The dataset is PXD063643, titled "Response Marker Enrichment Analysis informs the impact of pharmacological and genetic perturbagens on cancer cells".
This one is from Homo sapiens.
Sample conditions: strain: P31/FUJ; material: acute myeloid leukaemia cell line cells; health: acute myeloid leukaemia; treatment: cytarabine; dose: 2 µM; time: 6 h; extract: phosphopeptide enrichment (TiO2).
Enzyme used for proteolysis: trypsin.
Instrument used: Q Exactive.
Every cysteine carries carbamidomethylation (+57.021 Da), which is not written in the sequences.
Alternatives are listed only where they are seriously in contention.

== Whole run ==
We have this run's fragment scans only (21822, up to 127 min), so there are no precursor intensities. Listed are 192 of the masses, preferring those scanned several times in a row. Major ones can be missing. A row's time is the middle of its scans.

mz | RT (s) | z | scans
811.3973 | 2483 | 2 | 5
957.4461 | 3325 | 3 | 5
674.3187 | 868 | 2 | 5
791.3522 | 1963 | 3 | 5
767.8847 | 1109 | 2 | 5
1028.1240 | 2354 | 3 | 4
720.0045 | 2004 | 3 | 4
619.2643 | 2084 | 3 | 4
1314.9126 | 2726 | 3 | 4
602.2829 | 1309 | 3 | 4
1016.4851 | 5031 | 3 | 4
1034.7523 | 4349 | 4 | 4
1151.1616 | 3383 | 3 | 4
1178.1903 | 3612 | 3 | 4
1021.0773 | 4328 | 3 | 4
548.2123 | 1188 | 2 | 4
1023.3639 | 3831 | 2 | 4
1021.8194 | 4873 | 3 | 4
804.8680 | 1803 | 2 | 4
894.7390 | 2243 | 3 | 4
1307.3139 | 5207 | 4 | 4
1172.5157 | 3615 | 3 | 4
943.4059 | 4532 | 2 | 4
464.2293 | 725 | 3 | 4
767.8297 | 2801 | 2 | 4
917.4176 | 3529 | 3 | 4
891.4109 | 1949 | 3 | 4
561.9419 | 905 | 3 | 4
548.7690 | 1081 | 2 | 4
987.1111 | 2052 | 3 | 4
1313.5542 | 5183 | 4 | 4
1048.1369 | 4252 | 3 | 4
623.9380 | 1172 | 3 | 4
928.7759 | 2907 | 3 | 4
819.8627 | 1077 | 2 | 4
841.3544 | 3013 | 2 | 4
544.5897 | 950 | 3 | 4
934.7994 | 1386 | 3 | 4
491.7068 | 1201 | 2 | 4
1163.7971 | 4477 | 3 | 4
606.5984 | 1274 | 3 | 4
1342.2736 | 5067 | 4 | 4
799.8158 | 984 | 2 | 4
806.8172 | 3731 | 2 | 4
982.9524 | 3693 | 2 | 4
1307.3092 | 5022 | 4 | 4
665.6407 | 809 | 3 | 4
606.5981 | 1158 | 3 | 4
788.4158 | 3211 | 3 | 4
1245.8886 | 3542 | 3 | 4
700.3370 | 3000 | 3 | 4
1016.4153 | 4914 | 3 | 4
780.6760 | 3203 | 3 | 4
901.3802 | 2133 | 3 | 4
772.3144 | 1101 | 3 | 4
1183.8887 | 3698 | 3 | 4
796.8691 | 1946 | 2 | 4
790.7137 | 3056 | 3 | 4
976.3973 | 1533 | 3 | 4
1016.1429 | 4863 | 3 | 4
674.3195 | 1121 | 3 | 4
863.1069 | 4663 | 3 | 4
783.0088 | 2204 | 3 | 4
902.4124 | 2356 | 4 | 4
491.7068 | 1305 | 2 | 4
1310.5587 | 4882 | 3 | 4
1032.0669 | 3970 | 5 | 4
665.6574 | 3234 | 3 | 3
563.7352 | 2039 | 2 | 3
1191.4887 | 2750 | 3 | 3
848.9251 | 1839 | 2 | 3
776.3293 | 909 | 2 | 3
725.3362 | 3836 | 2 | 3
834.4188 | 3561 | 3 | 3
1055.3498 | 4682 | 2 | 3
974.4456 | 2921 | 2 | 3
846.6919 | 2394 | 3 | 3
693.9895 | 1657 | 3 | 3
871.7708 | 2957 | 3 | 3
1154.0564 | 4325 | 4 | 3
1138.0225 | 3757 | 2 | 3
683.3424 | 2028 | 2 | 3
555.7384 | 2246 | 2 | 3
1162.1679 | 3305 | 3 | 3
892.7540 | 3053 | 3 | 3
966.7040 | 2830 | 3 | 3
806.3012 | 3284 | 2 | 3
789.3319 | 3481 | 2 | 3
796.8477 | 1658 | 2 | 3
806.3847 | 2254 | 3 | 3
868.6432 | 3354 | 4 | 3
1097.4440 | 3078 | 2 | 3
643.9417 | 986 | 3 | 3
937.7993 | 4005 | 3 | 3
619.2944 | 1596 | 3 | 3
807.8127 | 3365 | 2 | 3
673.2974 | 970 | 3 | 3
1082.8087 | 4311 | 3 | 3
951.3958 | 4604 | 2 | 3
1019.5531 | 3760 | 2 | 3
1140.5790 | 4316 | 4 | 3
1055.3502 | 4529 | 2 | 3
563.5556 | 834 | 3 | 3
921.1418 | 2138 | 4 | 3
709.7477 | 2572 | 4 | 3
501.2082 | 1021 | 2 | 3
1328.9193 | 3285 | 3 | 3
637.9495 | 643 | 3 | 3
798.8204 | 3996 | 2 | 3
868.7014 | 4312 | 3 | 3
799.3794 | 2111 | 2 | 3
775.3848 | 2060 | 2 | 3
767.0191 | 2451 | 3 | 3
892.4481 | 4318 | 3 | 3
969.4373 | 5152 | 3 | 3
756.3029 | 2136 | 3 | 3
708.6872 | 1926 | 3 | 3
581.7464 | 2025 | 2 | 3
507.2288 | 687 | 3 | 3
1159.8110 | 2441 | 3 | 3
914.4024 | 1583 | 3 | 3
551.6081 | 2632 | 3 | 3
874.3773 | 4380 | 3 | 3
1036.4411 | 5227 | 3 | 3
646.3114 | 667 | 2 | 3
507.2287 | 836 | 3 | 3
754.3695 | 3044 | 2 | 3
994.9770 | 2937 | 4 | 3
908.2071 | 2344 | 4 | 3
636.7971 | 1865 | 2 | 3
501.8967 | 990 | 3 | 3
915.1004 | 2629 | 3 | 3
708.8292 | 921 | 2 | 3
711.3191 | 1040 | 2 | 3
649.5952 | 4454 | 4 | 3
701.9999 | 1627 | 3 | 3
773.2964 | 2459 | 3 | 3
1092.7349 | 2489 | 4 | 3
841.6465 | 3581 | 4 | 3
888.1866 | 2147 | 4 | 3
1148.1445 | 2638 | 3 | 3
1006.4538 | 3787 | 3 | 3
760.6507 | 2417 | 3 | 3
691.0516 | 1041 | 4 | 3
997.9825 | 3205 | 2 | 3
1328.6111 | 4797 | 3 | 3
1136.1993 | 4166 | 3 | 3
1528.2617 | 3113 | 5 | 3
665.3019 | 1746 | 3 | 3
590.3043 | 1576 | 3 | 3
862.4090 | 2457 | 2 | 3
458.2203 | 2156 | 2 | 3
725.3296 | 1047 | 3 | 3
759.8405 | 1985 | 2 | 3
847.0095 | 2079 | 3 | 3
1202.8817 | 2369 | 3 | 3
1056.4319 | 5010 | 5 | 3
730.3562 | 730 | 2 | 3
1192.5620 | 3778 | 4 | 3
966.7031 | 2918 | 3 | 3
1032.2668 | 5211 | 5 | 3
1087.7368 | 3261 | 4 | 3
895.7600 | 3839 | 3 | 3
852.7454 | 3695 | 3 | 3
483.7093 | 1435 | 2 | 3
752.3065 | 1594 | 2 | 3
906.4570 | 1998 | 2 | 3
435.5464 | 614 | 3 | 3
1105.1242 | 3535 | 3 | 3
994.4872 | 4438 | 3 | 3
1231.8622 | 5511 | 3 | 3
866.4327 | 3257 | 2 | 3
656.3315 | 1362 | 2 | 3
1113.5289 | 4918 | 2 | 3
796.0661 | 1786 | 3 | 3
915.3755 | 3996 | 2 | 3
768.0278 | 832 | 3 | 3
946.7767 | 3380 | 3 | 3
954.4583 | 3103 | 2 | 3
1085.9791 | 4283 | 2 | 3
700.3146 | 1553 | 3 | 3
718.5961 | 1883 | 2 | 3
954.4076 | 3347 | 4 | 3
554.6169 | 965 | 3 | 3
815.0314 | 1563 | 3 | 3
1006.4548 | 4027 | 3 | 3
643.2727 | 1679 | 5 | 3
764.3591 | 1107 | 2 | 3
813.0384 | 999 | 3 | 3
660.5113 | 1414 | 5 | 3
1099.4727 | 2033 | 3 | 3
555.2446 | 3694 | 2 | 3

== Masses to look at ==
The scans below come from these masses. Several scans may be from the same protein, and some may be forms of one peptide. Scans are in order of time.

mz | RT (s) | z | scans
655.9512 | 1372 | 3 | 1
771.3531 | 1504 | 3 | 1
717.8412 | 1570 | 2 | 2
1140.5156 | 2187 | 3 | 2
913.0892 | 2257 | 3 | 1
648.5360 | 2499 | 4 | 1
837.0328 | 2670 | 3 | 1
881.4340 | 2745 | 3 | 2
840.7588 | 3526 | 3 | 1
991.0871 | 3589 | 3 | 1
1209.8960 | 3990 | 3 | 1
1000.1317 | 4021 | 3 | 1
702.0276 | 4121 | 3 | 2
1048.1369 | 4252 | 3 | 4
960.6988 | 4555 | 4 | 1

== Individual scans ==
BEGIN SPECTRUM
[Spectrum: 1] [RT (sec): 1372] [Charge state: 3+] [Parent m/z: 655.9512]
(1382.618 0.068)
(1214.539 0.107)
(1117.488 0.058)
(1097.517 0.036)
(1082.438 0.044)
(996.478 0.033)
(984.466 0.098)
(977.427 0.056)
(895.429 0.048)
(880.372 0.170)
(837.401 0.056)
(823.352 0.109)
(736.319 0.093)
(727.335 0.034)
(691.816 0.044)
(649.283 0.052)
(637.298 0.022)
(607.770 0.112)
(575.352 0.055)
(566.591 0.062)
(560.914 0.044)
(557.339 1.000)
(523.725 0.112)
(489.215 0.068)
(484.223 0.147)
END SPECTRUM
Peak labels: 649.283 is y6, 736.319 is y7 +S, 823.352 is y8 +S, 880.372 is y9 +G, 977.427 is y10 +P, 489.215 is y10++, 523.725 is y11-H3PO4++, 1117.488 is y12-H3PO4, 1214.539 is y13-H3PO4, 607.770 is y13-H3PO4++, 1382.618 is y15-H3PO4, 691.816 is y15-H3PO4++, 727.335 is y16-H3PO4++, 484.223 is PM(+15.99)APA internal
Peptide candidates:
1) AVPM(+15.99)APAPAS(+79.97)PGSSNDSSAR, probability 0.99

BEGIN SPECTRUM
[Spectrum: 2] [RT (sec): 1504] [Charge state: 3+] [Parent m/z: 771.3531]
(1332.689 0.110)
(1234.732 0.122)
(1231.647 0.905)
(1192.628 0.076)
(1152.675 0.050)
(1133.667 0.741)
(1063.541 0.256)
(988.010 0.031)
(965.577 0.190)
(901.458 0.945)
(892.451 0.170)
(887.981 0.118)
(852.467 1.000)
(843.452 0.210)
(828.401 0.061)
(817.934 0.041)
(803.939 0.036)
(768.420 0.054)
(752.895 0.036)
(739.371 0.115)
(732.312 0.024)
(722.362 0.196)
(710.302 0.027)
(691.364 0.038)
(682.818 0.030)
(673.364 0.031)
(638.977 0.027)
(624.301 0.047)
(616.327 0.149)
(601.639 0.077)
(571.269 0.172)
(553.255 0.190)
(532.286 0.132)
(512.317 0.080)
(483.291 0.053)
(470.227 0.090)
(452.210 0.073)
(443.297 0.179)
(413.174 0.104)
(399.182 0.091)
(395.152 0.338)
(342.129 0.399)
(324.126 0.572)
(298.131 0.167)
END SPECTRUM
Peak labels: 443.297 is y4, 532.286 is y9++, 1231.647 is y11 +PA, 616.327 is y11++, 1332.689 is y12 +T, 752.895 is y14++ +TA, 901.458 is y17++ +PAE, 512.317 is y5-H3PO4, 965.577 is y9-H3PO4, 483.291 is y9-H3PO4++, 1133.667 is y11-H3PO4, 1234.732 is y12-H3PO4, 768.420 is y15-H3PO4++, 803.939 is y16-H3PO4++, 852.467 is y17-H3PO4++, 892.451 is y17-H2O++, 887.981 is y18-H3PO4++, 342.129 is b3-H3PO4, 710.302 is b7-H3PO4, 470.227 is PAETA internal, 571.269 is PAETAT internal
Peptide candidates:
1) (+42.01)-S(+79.97)ETAPAETATPAPVEKS(+79.97)PAKK, probability 0.70
2) (+42.01)-SET(+79.97)APAETATPAPVEKS(+79.97)PAKK, probability 0.25
Same sequence; the site is what is uncertain.

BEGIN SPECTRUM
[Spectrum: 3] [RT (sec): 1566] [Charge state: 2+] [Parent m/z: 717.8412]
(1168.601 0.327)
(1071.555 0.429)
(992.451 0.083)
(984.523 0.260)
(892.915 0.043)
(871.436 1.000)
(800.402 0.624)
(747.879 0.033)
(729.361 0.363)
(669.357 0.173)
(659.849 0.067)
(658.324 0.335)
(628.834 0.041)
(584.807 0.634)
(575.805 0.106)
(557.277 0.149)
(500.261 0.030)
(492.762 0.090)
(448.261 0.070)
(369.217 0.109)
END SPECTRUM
Peak labels: 500.261 is y4, 557.277 is y5 +G, 658.324 is y6 +T, 729.361 is y7 +A, 800.402 is y8 +A, 871.436 is y9 +A, 984.523 is y10 +I, 492.762 is y10++, 1071.555 is y11 +S, 1168.601 is y12 +P, 584.807 is y12++, 575.805 is y12-H2O++
Peptide candidates:
1) S(+79.97)VPSIAAATGTHSR, probability 0.99

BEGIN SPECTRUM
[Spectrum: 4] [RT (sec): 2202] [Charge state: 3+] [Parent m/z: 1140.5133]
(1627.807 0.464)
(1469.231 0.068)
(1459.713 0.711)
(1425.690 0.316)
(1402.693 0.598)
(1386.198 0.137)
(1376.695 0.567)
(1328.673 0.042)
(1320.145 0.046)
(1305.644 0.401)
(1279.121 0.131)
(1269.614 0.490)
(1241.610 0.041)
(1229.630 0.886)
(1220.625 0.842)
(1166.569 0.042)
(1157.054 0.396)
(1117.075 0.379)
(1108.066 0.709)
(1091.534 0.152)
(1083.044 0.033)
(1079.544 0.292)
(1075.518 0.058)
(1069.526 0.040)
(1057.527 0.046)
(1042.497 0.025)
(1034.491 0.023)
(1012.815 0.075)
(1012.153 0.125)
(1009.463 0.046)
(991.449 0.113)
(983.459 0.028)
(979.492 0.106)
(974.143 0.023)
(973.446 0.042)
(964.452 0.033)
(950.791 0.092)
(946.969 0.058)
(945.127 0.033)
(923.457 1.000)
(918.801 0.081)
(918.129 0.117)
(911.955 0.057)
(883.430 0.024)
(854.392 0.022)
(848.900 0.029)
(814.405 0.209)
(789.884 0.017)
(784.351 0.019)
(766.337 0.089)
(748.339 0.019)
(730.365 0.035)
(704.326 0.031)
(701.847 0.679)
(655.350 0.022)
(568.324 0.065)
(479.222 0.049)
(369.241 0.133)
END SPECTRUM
Peak labels: 568.324 is y5, 923.457 is y8 +PEE, 1079.544 is y10 +GV, 1305.644 is y12 +PE, 1402.693 is y13 +P, 701.847 is y13++, 1459.713 is y14 +G, 730.365 is y14++, 1627.807 is y16 +PA, 814.405 is y16++, 784.351 is b9, 1009.463 is b11 +PQ, 946.969 is y19-H3PO4++, 1157.054 is y22-H3PO4++, 1269.614 is y24-H3PO4++, 1320.145 is y25-H3PO4++, 1425.690 is y28-H3PO4++, 766.337 is b9-H2O, 991.449 is b11-H2O
Peptide candidates:
1) GTEPSPGGTPQPS(+79.97)RPVS(+79.97)PAGPPEGVPEEAQPPR, probability 0.75
2) GTEPSPGGT(+79.97)PQPSRPVS(+79.97)PAGPPEGVPEEAQPPR, probability 0.05
3) GTEPS(+79.97)PGGTPQPSRPVS(+79.97)PAGPPEGVPEEAQPPR, probability 0.05
Same sequence; the site is what is uncertain.

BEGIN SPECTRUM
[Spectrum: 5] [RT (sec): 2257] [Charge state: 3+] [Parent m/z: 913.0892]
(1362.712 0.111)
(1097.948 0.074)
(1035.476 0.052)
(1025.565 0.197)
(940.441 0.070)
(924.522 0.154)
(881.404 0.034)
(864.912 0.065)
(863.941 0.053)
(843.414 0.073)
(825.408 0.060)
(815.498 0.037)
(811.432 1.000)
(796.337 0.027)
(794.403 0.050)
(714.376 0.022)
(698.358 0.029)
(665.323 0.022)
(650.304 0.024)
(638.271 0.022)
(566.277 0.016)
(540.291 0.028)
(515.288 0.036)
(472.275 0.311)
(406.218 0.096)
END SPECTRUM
Peak labels: 472.275 is y4, 714.376 is y6 +NQ, 811.432 is y7 +P, 406.218 is y7++, 924.522 is y8 +L, 1025.565 is y9 +T, 843.414 is b8, 794.403 is y7-NH3, 540.291 is y10-NH3++, 825.408 is b8-H2O, 665.323 is PNQPVE internal
Peptide candidates:
1) GQVSQETLSEEASS(+79.97)QATLPNQPVEK, probability 0.40
2) GQVSQETLSEEAS(+79.97)SQATLPNQPVEK, probability 0.30
3) GQVSQETLS(+79.97)EEASSQATLPNQPVEK, probability 0.10
Same sequence; the site is what is uncertain.

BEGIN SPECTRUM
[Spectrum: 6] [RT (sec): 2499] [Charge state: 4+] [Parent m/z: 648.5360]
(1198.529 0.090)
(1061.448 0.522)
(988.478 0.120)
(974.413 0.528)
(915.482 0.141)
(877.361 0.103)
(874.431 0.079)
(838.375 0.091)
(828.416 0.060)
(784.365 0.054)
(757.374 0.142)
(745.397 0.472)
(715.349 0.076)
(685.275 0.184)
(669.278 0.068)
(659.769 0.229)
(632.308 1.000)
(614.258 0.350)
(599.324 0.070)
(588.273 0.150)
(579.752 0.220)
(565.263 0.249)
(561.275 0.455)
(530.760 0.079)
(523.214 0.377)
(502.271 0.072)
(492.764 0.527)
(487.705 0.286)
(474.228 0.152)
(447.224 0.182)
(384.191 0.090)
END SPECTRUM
Peak labels: 877.361 is y6, 974.413 is y7 +P, 487.705 is y7++, 1061.448 is y8 +S, 523.214 is b9++, 579.752 is b10++ +L, 659.769 is b11++ +C, 474.228 is b9-H3PO4++, 530.760 is b10-H3PO4++
Peptide candidates:
1) RSAS(+79.97)PHDVDLCLVSPCEFEHR, probability 0.75
2) RS(+79.97)ASPHDVDLCLVSPCEFEHR, probability 0.15
Same sequence; the site is what is uncertain.

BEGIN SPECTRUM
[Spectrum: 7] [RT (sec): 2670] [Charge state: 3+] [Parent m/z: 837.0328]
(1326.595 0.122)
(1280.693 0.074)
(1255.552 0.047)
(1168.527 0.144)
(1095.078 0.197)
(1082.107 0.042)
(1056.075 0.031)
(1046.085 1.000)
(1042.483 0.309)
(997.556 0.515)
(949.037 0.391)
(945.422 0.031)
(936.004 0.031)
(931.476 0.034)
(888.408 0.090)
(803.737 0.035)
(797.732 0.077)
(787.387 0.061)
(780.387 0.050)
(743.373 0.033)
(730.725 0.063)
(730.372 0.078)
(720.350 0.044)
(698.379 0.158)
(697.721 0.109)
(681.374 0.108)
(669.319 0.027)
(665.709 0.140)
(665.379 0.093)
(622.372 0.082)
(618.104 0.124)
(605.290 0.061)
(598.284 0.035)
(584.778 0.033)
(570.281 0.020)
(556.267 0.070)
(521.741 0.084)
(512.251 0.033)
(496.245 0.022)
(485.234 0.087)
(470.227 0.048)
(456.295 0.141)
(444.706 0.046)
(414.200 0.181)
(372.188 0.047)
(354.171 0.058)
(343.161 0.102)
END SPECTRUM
Peak labels: 605.290 is y7, 888.408 is y10 +PGE, 444.706 is y10++, 945.422 is y11 +G, 1042.483 is y12 +P, 521.741 is y12++, 343.161 is b4, 414.200 is b5 +A, 485.234 is b6 +A, 556.267 is b7 +A, 372.188 is y4-H2O, 1168.527 is y14-H3PO4, 1255.552 is y15-H3PO4, 1326.595 is y16-H3PO4
Peptide candidates:
1) (+42.01)-AASAAAASAAAASAASGS(+79.97)PGPGEGSAGGEK, probability 0.75
2) (+42.01)-AASAAAASAAAASAAS(+79.97)GSPGPGEGSAGGEK, probability 0.10
Same sequence; the site is what is uncertain.

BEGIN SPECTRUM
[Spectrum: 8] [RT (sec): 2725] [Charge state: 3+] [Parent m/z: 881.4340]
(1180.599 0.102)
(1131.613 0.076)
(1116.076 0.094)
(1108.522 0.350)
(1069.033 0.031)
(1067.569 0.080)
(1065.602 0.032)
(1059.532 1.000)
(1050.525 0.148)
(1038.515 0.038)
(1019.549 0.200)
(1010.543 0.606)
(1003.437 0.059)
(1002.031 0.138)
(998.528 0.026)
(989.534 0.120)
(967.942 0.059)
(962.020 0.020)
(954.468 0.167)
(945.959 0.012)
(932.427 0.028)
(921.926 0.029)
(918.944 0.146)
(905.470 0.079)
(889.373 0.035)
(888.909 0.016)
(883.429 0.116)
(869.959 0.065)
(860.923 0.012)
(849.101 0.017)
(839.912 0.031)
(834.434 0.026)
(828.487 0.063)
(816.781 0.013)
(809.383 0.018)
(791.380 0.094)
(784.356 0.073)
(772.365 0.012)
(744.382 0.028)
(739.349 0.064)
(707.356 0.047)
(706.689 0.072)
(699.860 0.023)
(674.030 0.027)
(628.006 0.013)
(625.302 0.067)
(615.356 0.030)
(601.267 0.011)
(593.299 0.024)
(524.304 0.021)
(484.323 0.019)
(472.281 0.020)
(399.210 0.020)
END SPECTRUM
Peak labels: 399.210 is y3 +SHR, 625.302 is y5 +PE, 889.373 is y7 +PS(+79.97), 888.909 is y14++, 932.427 is y15++ +S, 967.942 is y16++ +A, 1003.437 is y17++ +A, 1108.522 is y19++ +PL, 524.304 is b5, 791.380 is y7-H3PO4, 839.912 is y14-H3PO4++, 883.429 is y15-H3PO4++, 918.944 is y16-H3PO4++, 954.468 is y17-H3PO4++, 1059.532 is y19-H3PO4++, 1116.076 is y20-H3PO4++, 1180.599 is y21-H3PO4++, 828.487 is b16-H3PO4++
Peptide candidates:
1) ALELPLAASSIPRPRT(+79.97)PS(+79.97)PESHR, probability 0.55
2) ALELPLAASS(+79.97)IPRPRTPS(+79.97)PESHR, probability 0.25
3) ALELPLAASS(+79.97)IPRPRT(+79.97)PSPESHR, probability 0.15
Same sequence; the site is what is uncertain.

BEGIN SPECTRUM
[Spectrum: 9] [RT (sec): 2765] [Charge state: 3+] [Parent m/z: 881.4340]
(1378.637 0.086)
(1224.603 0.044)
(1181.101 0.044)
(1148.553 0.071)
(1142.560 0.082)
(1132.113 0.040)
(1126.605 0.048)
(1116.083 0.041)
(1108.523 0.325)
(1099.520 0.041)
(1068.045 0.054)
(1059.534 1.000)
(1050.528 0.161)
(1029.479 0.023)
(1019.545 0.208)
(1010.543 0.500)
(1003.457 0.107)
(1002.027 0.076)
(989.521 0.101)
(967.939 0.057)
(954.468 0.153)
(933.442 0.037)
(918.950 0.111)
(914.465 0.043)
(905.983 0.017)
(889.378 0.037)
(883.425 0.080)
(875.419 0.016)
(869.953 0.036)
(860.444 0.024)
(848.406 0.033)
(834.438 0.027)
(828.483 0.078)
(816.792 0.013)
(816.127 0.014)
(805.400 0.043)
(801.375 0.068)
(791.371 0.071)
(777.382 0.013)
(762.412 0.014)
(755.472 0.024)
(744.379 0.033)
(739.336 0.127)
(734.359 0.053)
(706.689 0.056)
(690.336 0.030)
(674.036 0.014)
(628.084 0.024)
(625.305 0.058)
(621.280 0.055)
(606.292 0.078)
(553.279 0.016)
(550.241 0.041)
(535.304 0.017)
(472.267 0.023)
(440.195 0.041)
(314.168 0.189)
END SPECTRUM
Peak labels: 625.305 is y5, 805.400 is y13++, 967.939 is y16++ +ASS(+79.97), 1003.457 is y17++ +A, 1108.523 is y19++ +PL, 314.168 is b3 +ALE, 791.371 is y7-H3PO4, 883.425 is y15-H3PO4++, 918.950 is y16-H3PO4++, 954.468 is y17-H3PO4++, 1059.534 is y19-H3PO4++, 1099.520 is y19-H2O++, 1116.083 is y20-H3PO4++, 828.483 is b16-H3PO4++, 875.419 is prec-H2O+++
Peptide candidates:
1) ALELPLAASS(+79.97)IPRPRTPS(+79.97)PESHR, probability 0.40
2) ALELPLAAS(+79.97)SIPRPRTPS(+79.97)PESHR, probability 0.30
3) ALELPLAASSIPRPRT(+79.97)PS(+79.97)PESHR, probability 0.15
Same sequence; the site is what is uncertain.

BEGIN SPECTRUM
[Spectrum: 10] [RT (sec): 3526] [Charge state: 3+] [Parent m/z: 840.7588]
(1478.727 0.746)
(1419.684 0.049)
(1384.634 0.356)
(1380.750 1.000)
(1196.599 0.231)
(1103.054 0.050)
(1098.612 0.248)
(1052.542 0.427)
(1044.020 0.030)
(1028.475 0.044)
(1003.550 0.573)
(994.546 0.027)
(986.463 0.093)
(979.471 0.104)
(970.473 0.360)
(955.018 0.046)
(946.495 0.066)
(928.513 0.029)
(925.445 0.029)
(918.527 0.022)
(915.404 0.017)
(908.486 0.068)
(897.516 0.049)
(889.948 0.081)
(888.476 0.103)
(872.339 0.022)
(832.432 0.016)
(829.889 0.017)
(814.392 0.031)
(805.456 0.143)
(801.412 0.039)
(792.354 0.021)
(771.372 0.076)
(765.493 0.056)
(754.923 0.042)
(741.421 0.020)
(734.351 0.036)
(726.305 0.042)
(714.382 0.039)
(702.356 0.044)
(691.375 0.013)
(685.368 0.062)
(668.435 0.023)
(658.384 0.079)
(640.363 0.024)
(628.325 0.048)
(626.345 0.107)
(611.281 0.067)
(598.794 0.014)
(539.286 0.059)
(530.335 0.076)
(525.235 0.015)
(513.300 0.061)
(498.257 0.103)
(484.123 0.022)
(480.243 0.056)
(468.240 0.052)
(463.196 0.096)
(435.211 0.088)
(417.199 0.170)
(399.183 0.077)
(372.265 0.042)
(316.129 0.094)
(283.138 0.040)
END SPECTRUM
Peak labels: 611.281 is y5, 726.305 is y6 +D, 986.463 is y8 +FL, 598.794 is y10++ +PL, 1478.727 is y13 +PGQ, 889.948 is y16++ +ATK, 946.495 is y17++ +I, 1052.542 is y19++ +PD, 1103.054 is y20++ +T, 417.199 is b4, 1196.599 is b12, 513.300 is y5-H3PO4, 628.325 is y6-H3PO4, 741.421 is y7-H3PO4, 888.476 is y8-H3PO4, 1098.612 is y10-H3PO4, 1380.750 is y13-H3PO4, 754.923 is y14-H3PO4++, 805.456 is y15-H3PO4++, 897.516 is y17-H3PO4++, 955.018 is y18-H3PO4++, 1003.550 is y19-H3PO4++, 1044.020 is y19-NH3++, 399.183 is b4-H2O, 702.356 is b14-H2O++, 832.432 is b16-H2O++, 283.138 is PGQ internal, 498.257 is PDIAT internal, 626.345 is PDIATK internal
Peptide candidates:
1) DSITPDIATKPGQPLFLDSIS(+79.97)PK, probability 0.80
2) DSITPDIATKPGQPLFLDS(+79.97)ISPK, probability 0.15
Same sequence; the site is what is uncertain.

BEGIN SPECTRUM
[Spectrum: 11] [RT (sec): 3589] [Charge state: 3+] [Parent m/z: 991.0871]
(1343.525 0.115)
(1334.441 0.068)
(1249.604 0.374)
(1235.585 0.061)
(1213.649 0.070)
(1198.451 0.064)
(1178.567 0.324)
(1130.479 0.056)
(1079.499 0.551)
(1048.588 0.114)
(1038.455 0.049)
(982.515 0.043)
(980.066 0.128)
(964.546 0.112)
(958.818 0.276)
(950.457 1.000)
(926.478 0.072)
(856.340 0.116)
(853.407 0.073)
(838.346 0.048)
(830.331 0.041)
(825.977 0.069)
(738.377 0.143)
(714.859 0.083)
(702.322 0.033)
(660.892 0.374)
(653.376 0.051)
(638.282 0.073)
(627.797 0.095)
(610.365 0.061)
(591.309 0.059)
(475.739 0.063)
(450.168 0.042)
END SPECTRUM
Peak labels: 591.309 is y5, 738.377 is y6 +F, 853.407 is y7 +D, 950.457 is y8 +P, 1079.499 is y9 +E, 1178.567 is y10 +V, 1249.604 is y11 +A, 856.340 is b7, 450.168 is b4-H2O
Peptide candidates:
1) EHNSMWASLSS(+79.97)PDAEAVEPDFSSIER, probability 0.55
2) EHNSMWAS(+79.97)LSSPDAEAVEPDFSSIER, probability 0.15
3) EHNSMWASLS(+79.97)SPDAEAVEPDFSSIER, probability 0.15
Same sequence; the site is what is uncertain.

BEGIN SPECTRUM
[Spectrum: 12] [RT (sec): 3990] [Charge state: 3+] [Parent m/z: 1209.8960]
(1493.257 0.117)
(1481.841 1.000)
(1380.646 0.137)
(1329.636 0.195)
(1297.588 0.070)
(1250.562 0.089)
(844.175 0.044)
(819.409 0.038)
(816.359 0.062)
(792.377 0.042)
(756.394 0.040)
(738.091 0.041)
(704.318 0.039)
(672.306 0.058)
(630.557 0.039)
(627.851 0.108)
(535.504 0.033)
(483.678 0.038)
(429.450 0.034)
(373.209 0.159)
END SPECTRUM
Peak labels: -
Peptide candidates: not identified

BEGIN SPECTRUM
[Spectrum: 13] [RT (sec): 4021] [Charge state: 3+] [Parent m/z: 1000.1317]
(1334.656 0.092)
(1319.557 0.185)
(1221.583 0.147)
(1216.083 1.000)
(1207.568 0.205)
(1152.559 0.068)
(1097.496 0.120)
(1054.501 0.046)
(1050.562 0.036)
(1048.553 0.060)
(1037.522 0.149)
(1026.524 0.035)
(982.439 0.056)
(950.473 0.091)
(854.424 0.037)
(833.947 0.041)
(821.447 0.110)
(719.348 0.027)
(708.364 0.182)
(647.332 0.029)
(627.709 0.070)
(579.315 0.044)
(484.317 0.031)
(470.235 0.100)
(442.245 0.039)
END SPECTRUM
Peak labels: 579.315 is y4, 708.364 is y5 +E, 821.447 is y6 +I, 1037.522 is y8 +SE, 1152.559 is y9 +D, 1319.557 is y10 +S(+79.97), 470.235 is b4, 1050.562 is b10, 1221.583 is y10-H3PO4, 1334.656 is y11-H3PO4, 1216.083 is y22-H3PO4++, 442.245 is a4
Peptide candidates:
1) ICPVPPVSTVTGDENIS(+79.97)DSEIEQYLR, probability 0.90

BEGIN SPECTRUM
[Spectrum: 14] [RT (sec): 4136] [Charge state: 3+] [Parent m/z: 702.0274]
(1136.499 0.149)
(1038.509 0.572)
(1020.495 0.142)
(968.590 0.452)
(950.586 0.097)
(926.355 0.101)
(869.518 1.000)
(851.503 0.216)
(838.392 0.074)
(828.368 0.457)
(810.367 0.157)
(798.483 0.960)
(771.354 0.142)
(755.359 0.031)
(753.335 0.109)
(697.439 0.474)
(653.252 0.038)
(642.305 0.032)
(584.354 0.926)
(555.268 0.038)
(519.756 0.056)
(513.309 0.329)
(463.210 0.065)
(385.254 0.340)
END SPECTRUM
Peak labels: 385.254 is y3 +PLR, 513.309 is y4 +Q, 584.354 is y5 +A, 697.439 is y6 +L, 798.483 is y7 +T, 869.518 is y8 +A, 968.590 is y9 +V, 653.252 is b6, 926.355 is b9 +SEG, 1136.499 is b11 +PI, 851.503 is y8-H2O, 950.586 is y9-H2O, 555.268 is b6-H3PO4, 642.305 is b7-H3PO4, 771.354 is b8-H3PO4, 828.368 is b9-H3PO4, 1038.509 is b11-H3PO4
Peptide candidates:
1) S(+79.97)ISLGDSEGPIVATLAQPLR, probability 0.65
2) SIS(+79.97)LGDSEGPIVATLAQPLR, probability 0.20
3) SISLGDS(+79.97)EGPIVATLAQPLR, probability 0.15
Same sequence; the site is what is uncertain.

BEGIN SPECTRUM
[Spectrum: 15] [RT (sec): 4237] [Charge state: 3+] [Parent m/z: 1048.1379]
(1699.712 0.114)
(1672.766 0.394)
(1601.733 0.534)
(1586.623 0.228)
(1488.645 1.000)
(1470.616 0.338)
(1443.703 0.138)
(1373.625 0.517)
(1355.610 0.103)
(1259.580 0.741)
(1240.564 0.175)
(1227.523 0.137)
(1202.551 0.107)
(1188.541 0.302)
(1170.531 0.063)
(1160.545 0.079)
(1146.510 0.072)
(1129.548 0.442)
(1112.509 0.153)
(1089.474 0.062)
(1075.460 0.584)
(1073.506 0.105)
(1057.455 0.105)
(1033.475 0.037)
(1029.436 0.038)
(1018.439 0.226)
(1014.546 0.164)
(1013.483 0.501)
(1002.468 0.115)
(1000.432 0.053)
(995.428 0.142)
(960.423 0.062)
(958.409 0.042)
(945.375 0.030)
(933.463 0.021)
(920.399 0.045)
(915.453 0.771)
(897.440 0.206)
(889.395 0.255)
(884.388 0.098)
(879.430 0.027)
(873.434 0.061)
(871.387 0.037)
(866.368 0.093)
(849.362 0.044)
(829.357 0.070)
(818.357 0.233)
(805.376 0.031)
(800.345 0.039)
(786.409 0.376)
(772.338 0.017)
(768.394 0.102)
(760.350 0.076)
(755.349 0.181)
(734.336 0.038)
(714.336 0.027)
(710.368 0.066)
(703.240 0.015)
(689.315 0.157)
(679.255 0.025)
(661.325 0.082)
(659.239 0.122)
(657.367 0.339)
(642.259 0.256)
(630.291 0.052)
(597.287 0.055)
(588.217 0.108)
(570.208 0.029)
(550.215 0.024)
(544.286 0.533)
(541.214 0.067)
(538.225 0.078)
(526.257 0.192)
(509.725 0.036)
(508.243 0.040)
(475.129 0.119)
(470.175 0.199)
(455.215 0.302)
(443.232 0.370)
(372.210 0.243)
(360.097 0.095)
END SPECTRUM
Peak labels: 470.175 is y3 +S(+79.97)QR, 541.214 is y4 +A, 642.259 is y5 +T, 755.349 is y6 +L, 884.388 is y7 +E, 1112.509 is y9 +VE, 1227.523 is y10 +D, 1586.623 is y13 +DDE, 1699.712 is y14 +L, 710.368 is b7, 873.434 is b8 +Y, 1002.468 is b9 +E, 1073.506 is b10 +A, 1202.551 is b11 +E, 1259.580 is b12 +G, 1443.703 is b14 +LA, 443.232 is y4-H3PO4, 544.286 is y5-H3PO4, 657.367 is y6-H3PO4, 786.409 is y7-H3PO4, 866.368 is y7-H2O, 915.453 is y8-H3PO4, 995.428 is y8-H2O, 1129.548 is y10-H3PO4, 1373.625 is y12-H3PO4, 1488.645 is y13-H3PO4, 1601.733 is y14-H3PO4, 1672.766 is y15-H3PO4, 455.215 is PELD internal, 475.129 is DDED internal, 689.315 is PELDAY internal
Peptide candidates:
1) AIPELDAYEAEGLALDDEDVEELTAS(+79.97)QR, probability 0.98

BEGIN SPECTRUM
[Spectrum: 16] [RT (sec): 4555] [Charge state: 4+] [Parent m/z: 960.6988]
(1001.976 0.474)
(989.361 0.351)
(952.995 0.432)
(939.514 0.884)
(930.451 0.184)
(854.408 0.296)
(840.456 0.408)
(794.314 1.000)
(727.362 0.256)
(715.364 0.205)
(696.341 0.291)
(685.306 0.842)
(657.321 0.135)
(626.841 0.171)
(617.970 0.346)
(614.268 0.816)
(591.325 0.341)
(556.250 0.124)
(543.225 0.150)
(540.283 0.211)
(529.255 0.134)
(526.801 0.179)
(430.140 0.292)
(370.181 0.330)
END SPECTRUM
Peak labels: 715.364 is y7, 727.362 is b8, 840.456 is b9 +L, 939.514 is b10 +V
Peptide candidates:
1) VAGEGALELVLEAAGAPTSTAAPEAGEDEGPPS(+79.97)PGKTEPS, probability 0.55

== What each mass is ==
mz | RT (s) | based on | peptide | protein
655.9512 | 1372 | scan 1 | AVPM(+15.99)APAPAS(+79.97)PGSSNDSSAR | MAP1S
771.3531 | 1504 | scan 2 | (+42.01)-S(+79.97)ETAPAETATPAPVEKS(+79.97)PAKK (site uncertain) | H1-5
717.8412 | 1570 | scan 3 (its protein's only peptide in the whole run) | S(+79.97)VPSIAAATGTHSR | AMOTL1 (rests on one peptide)
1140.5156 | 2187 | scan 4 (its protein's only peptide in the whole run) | GTEPSPGGTPQPS(+79.97)RPVS(+79.97)PAGPPEGVPEEAQPPR (site uncertain) | BCL7C (rests on one peptide)
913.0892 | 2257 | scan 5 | GQVSQETLSEEASS(+79.97)QATLPNQPVEK (only a guess) | FANCI, if the peptide is right
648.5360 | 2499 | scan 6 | RSAS(+79.97)PHDVDLCLVSPCEFEHR (site uncertain) | MAP1S
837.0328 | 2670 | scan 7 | (+42.01)-AASAAAASAAAASAASGS(+79.97)PGPGEGSAGGEK (site uncertain) | TRIM28
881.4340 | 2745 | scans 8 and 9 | ALELPLAASSIPRPRT(+79.97)PS(+79.97)PESHR (site uncertain) | MAP1S
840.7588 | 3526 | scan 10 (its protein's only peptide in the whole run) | DSITPDIATKPGQPLFLDSIS(+79.97)PK (site uncertain) | ZNF800 (rests on one peptide)
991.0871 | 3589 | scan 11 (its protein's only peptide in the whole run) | EHNSMWASLSS(+79.97)PDAEAVEPDFSSIER (site uncertain) | INF2 (rests on one peptide)
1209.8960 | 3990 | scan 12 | unlabelled | -
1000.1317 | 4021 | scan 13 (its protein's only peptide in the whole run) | ICPVPPVSTVTGDENIS(+79.97)DSEIEQYLR | BRF2 (rests on one peptide)
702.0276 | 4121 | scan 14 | S(+79.97)ISLGDSEGPIVATLAQPLR (site uncertain) | WDR62
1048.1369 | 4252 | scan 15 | AIPELDAYEAEGLALDDEDVEELTAS(+79.97)QR | MCM2
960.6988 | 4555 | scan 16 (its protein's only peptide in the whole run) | VAGEGALELVLEAAGAPTSTAAPEAGEDEGPPS(+79.97)PGKTEPS (uncertain) | DNLZ, if the peptide is right (rests on one peptide)

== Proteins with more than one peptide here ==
- Scans 1, 6, 8 and 9: 3 peptides of Microtubule-associated protein 1S (MAP1S, Q66K74). These scans cover residues 623-645, 728-748 and 750-769 of its 1059 residues.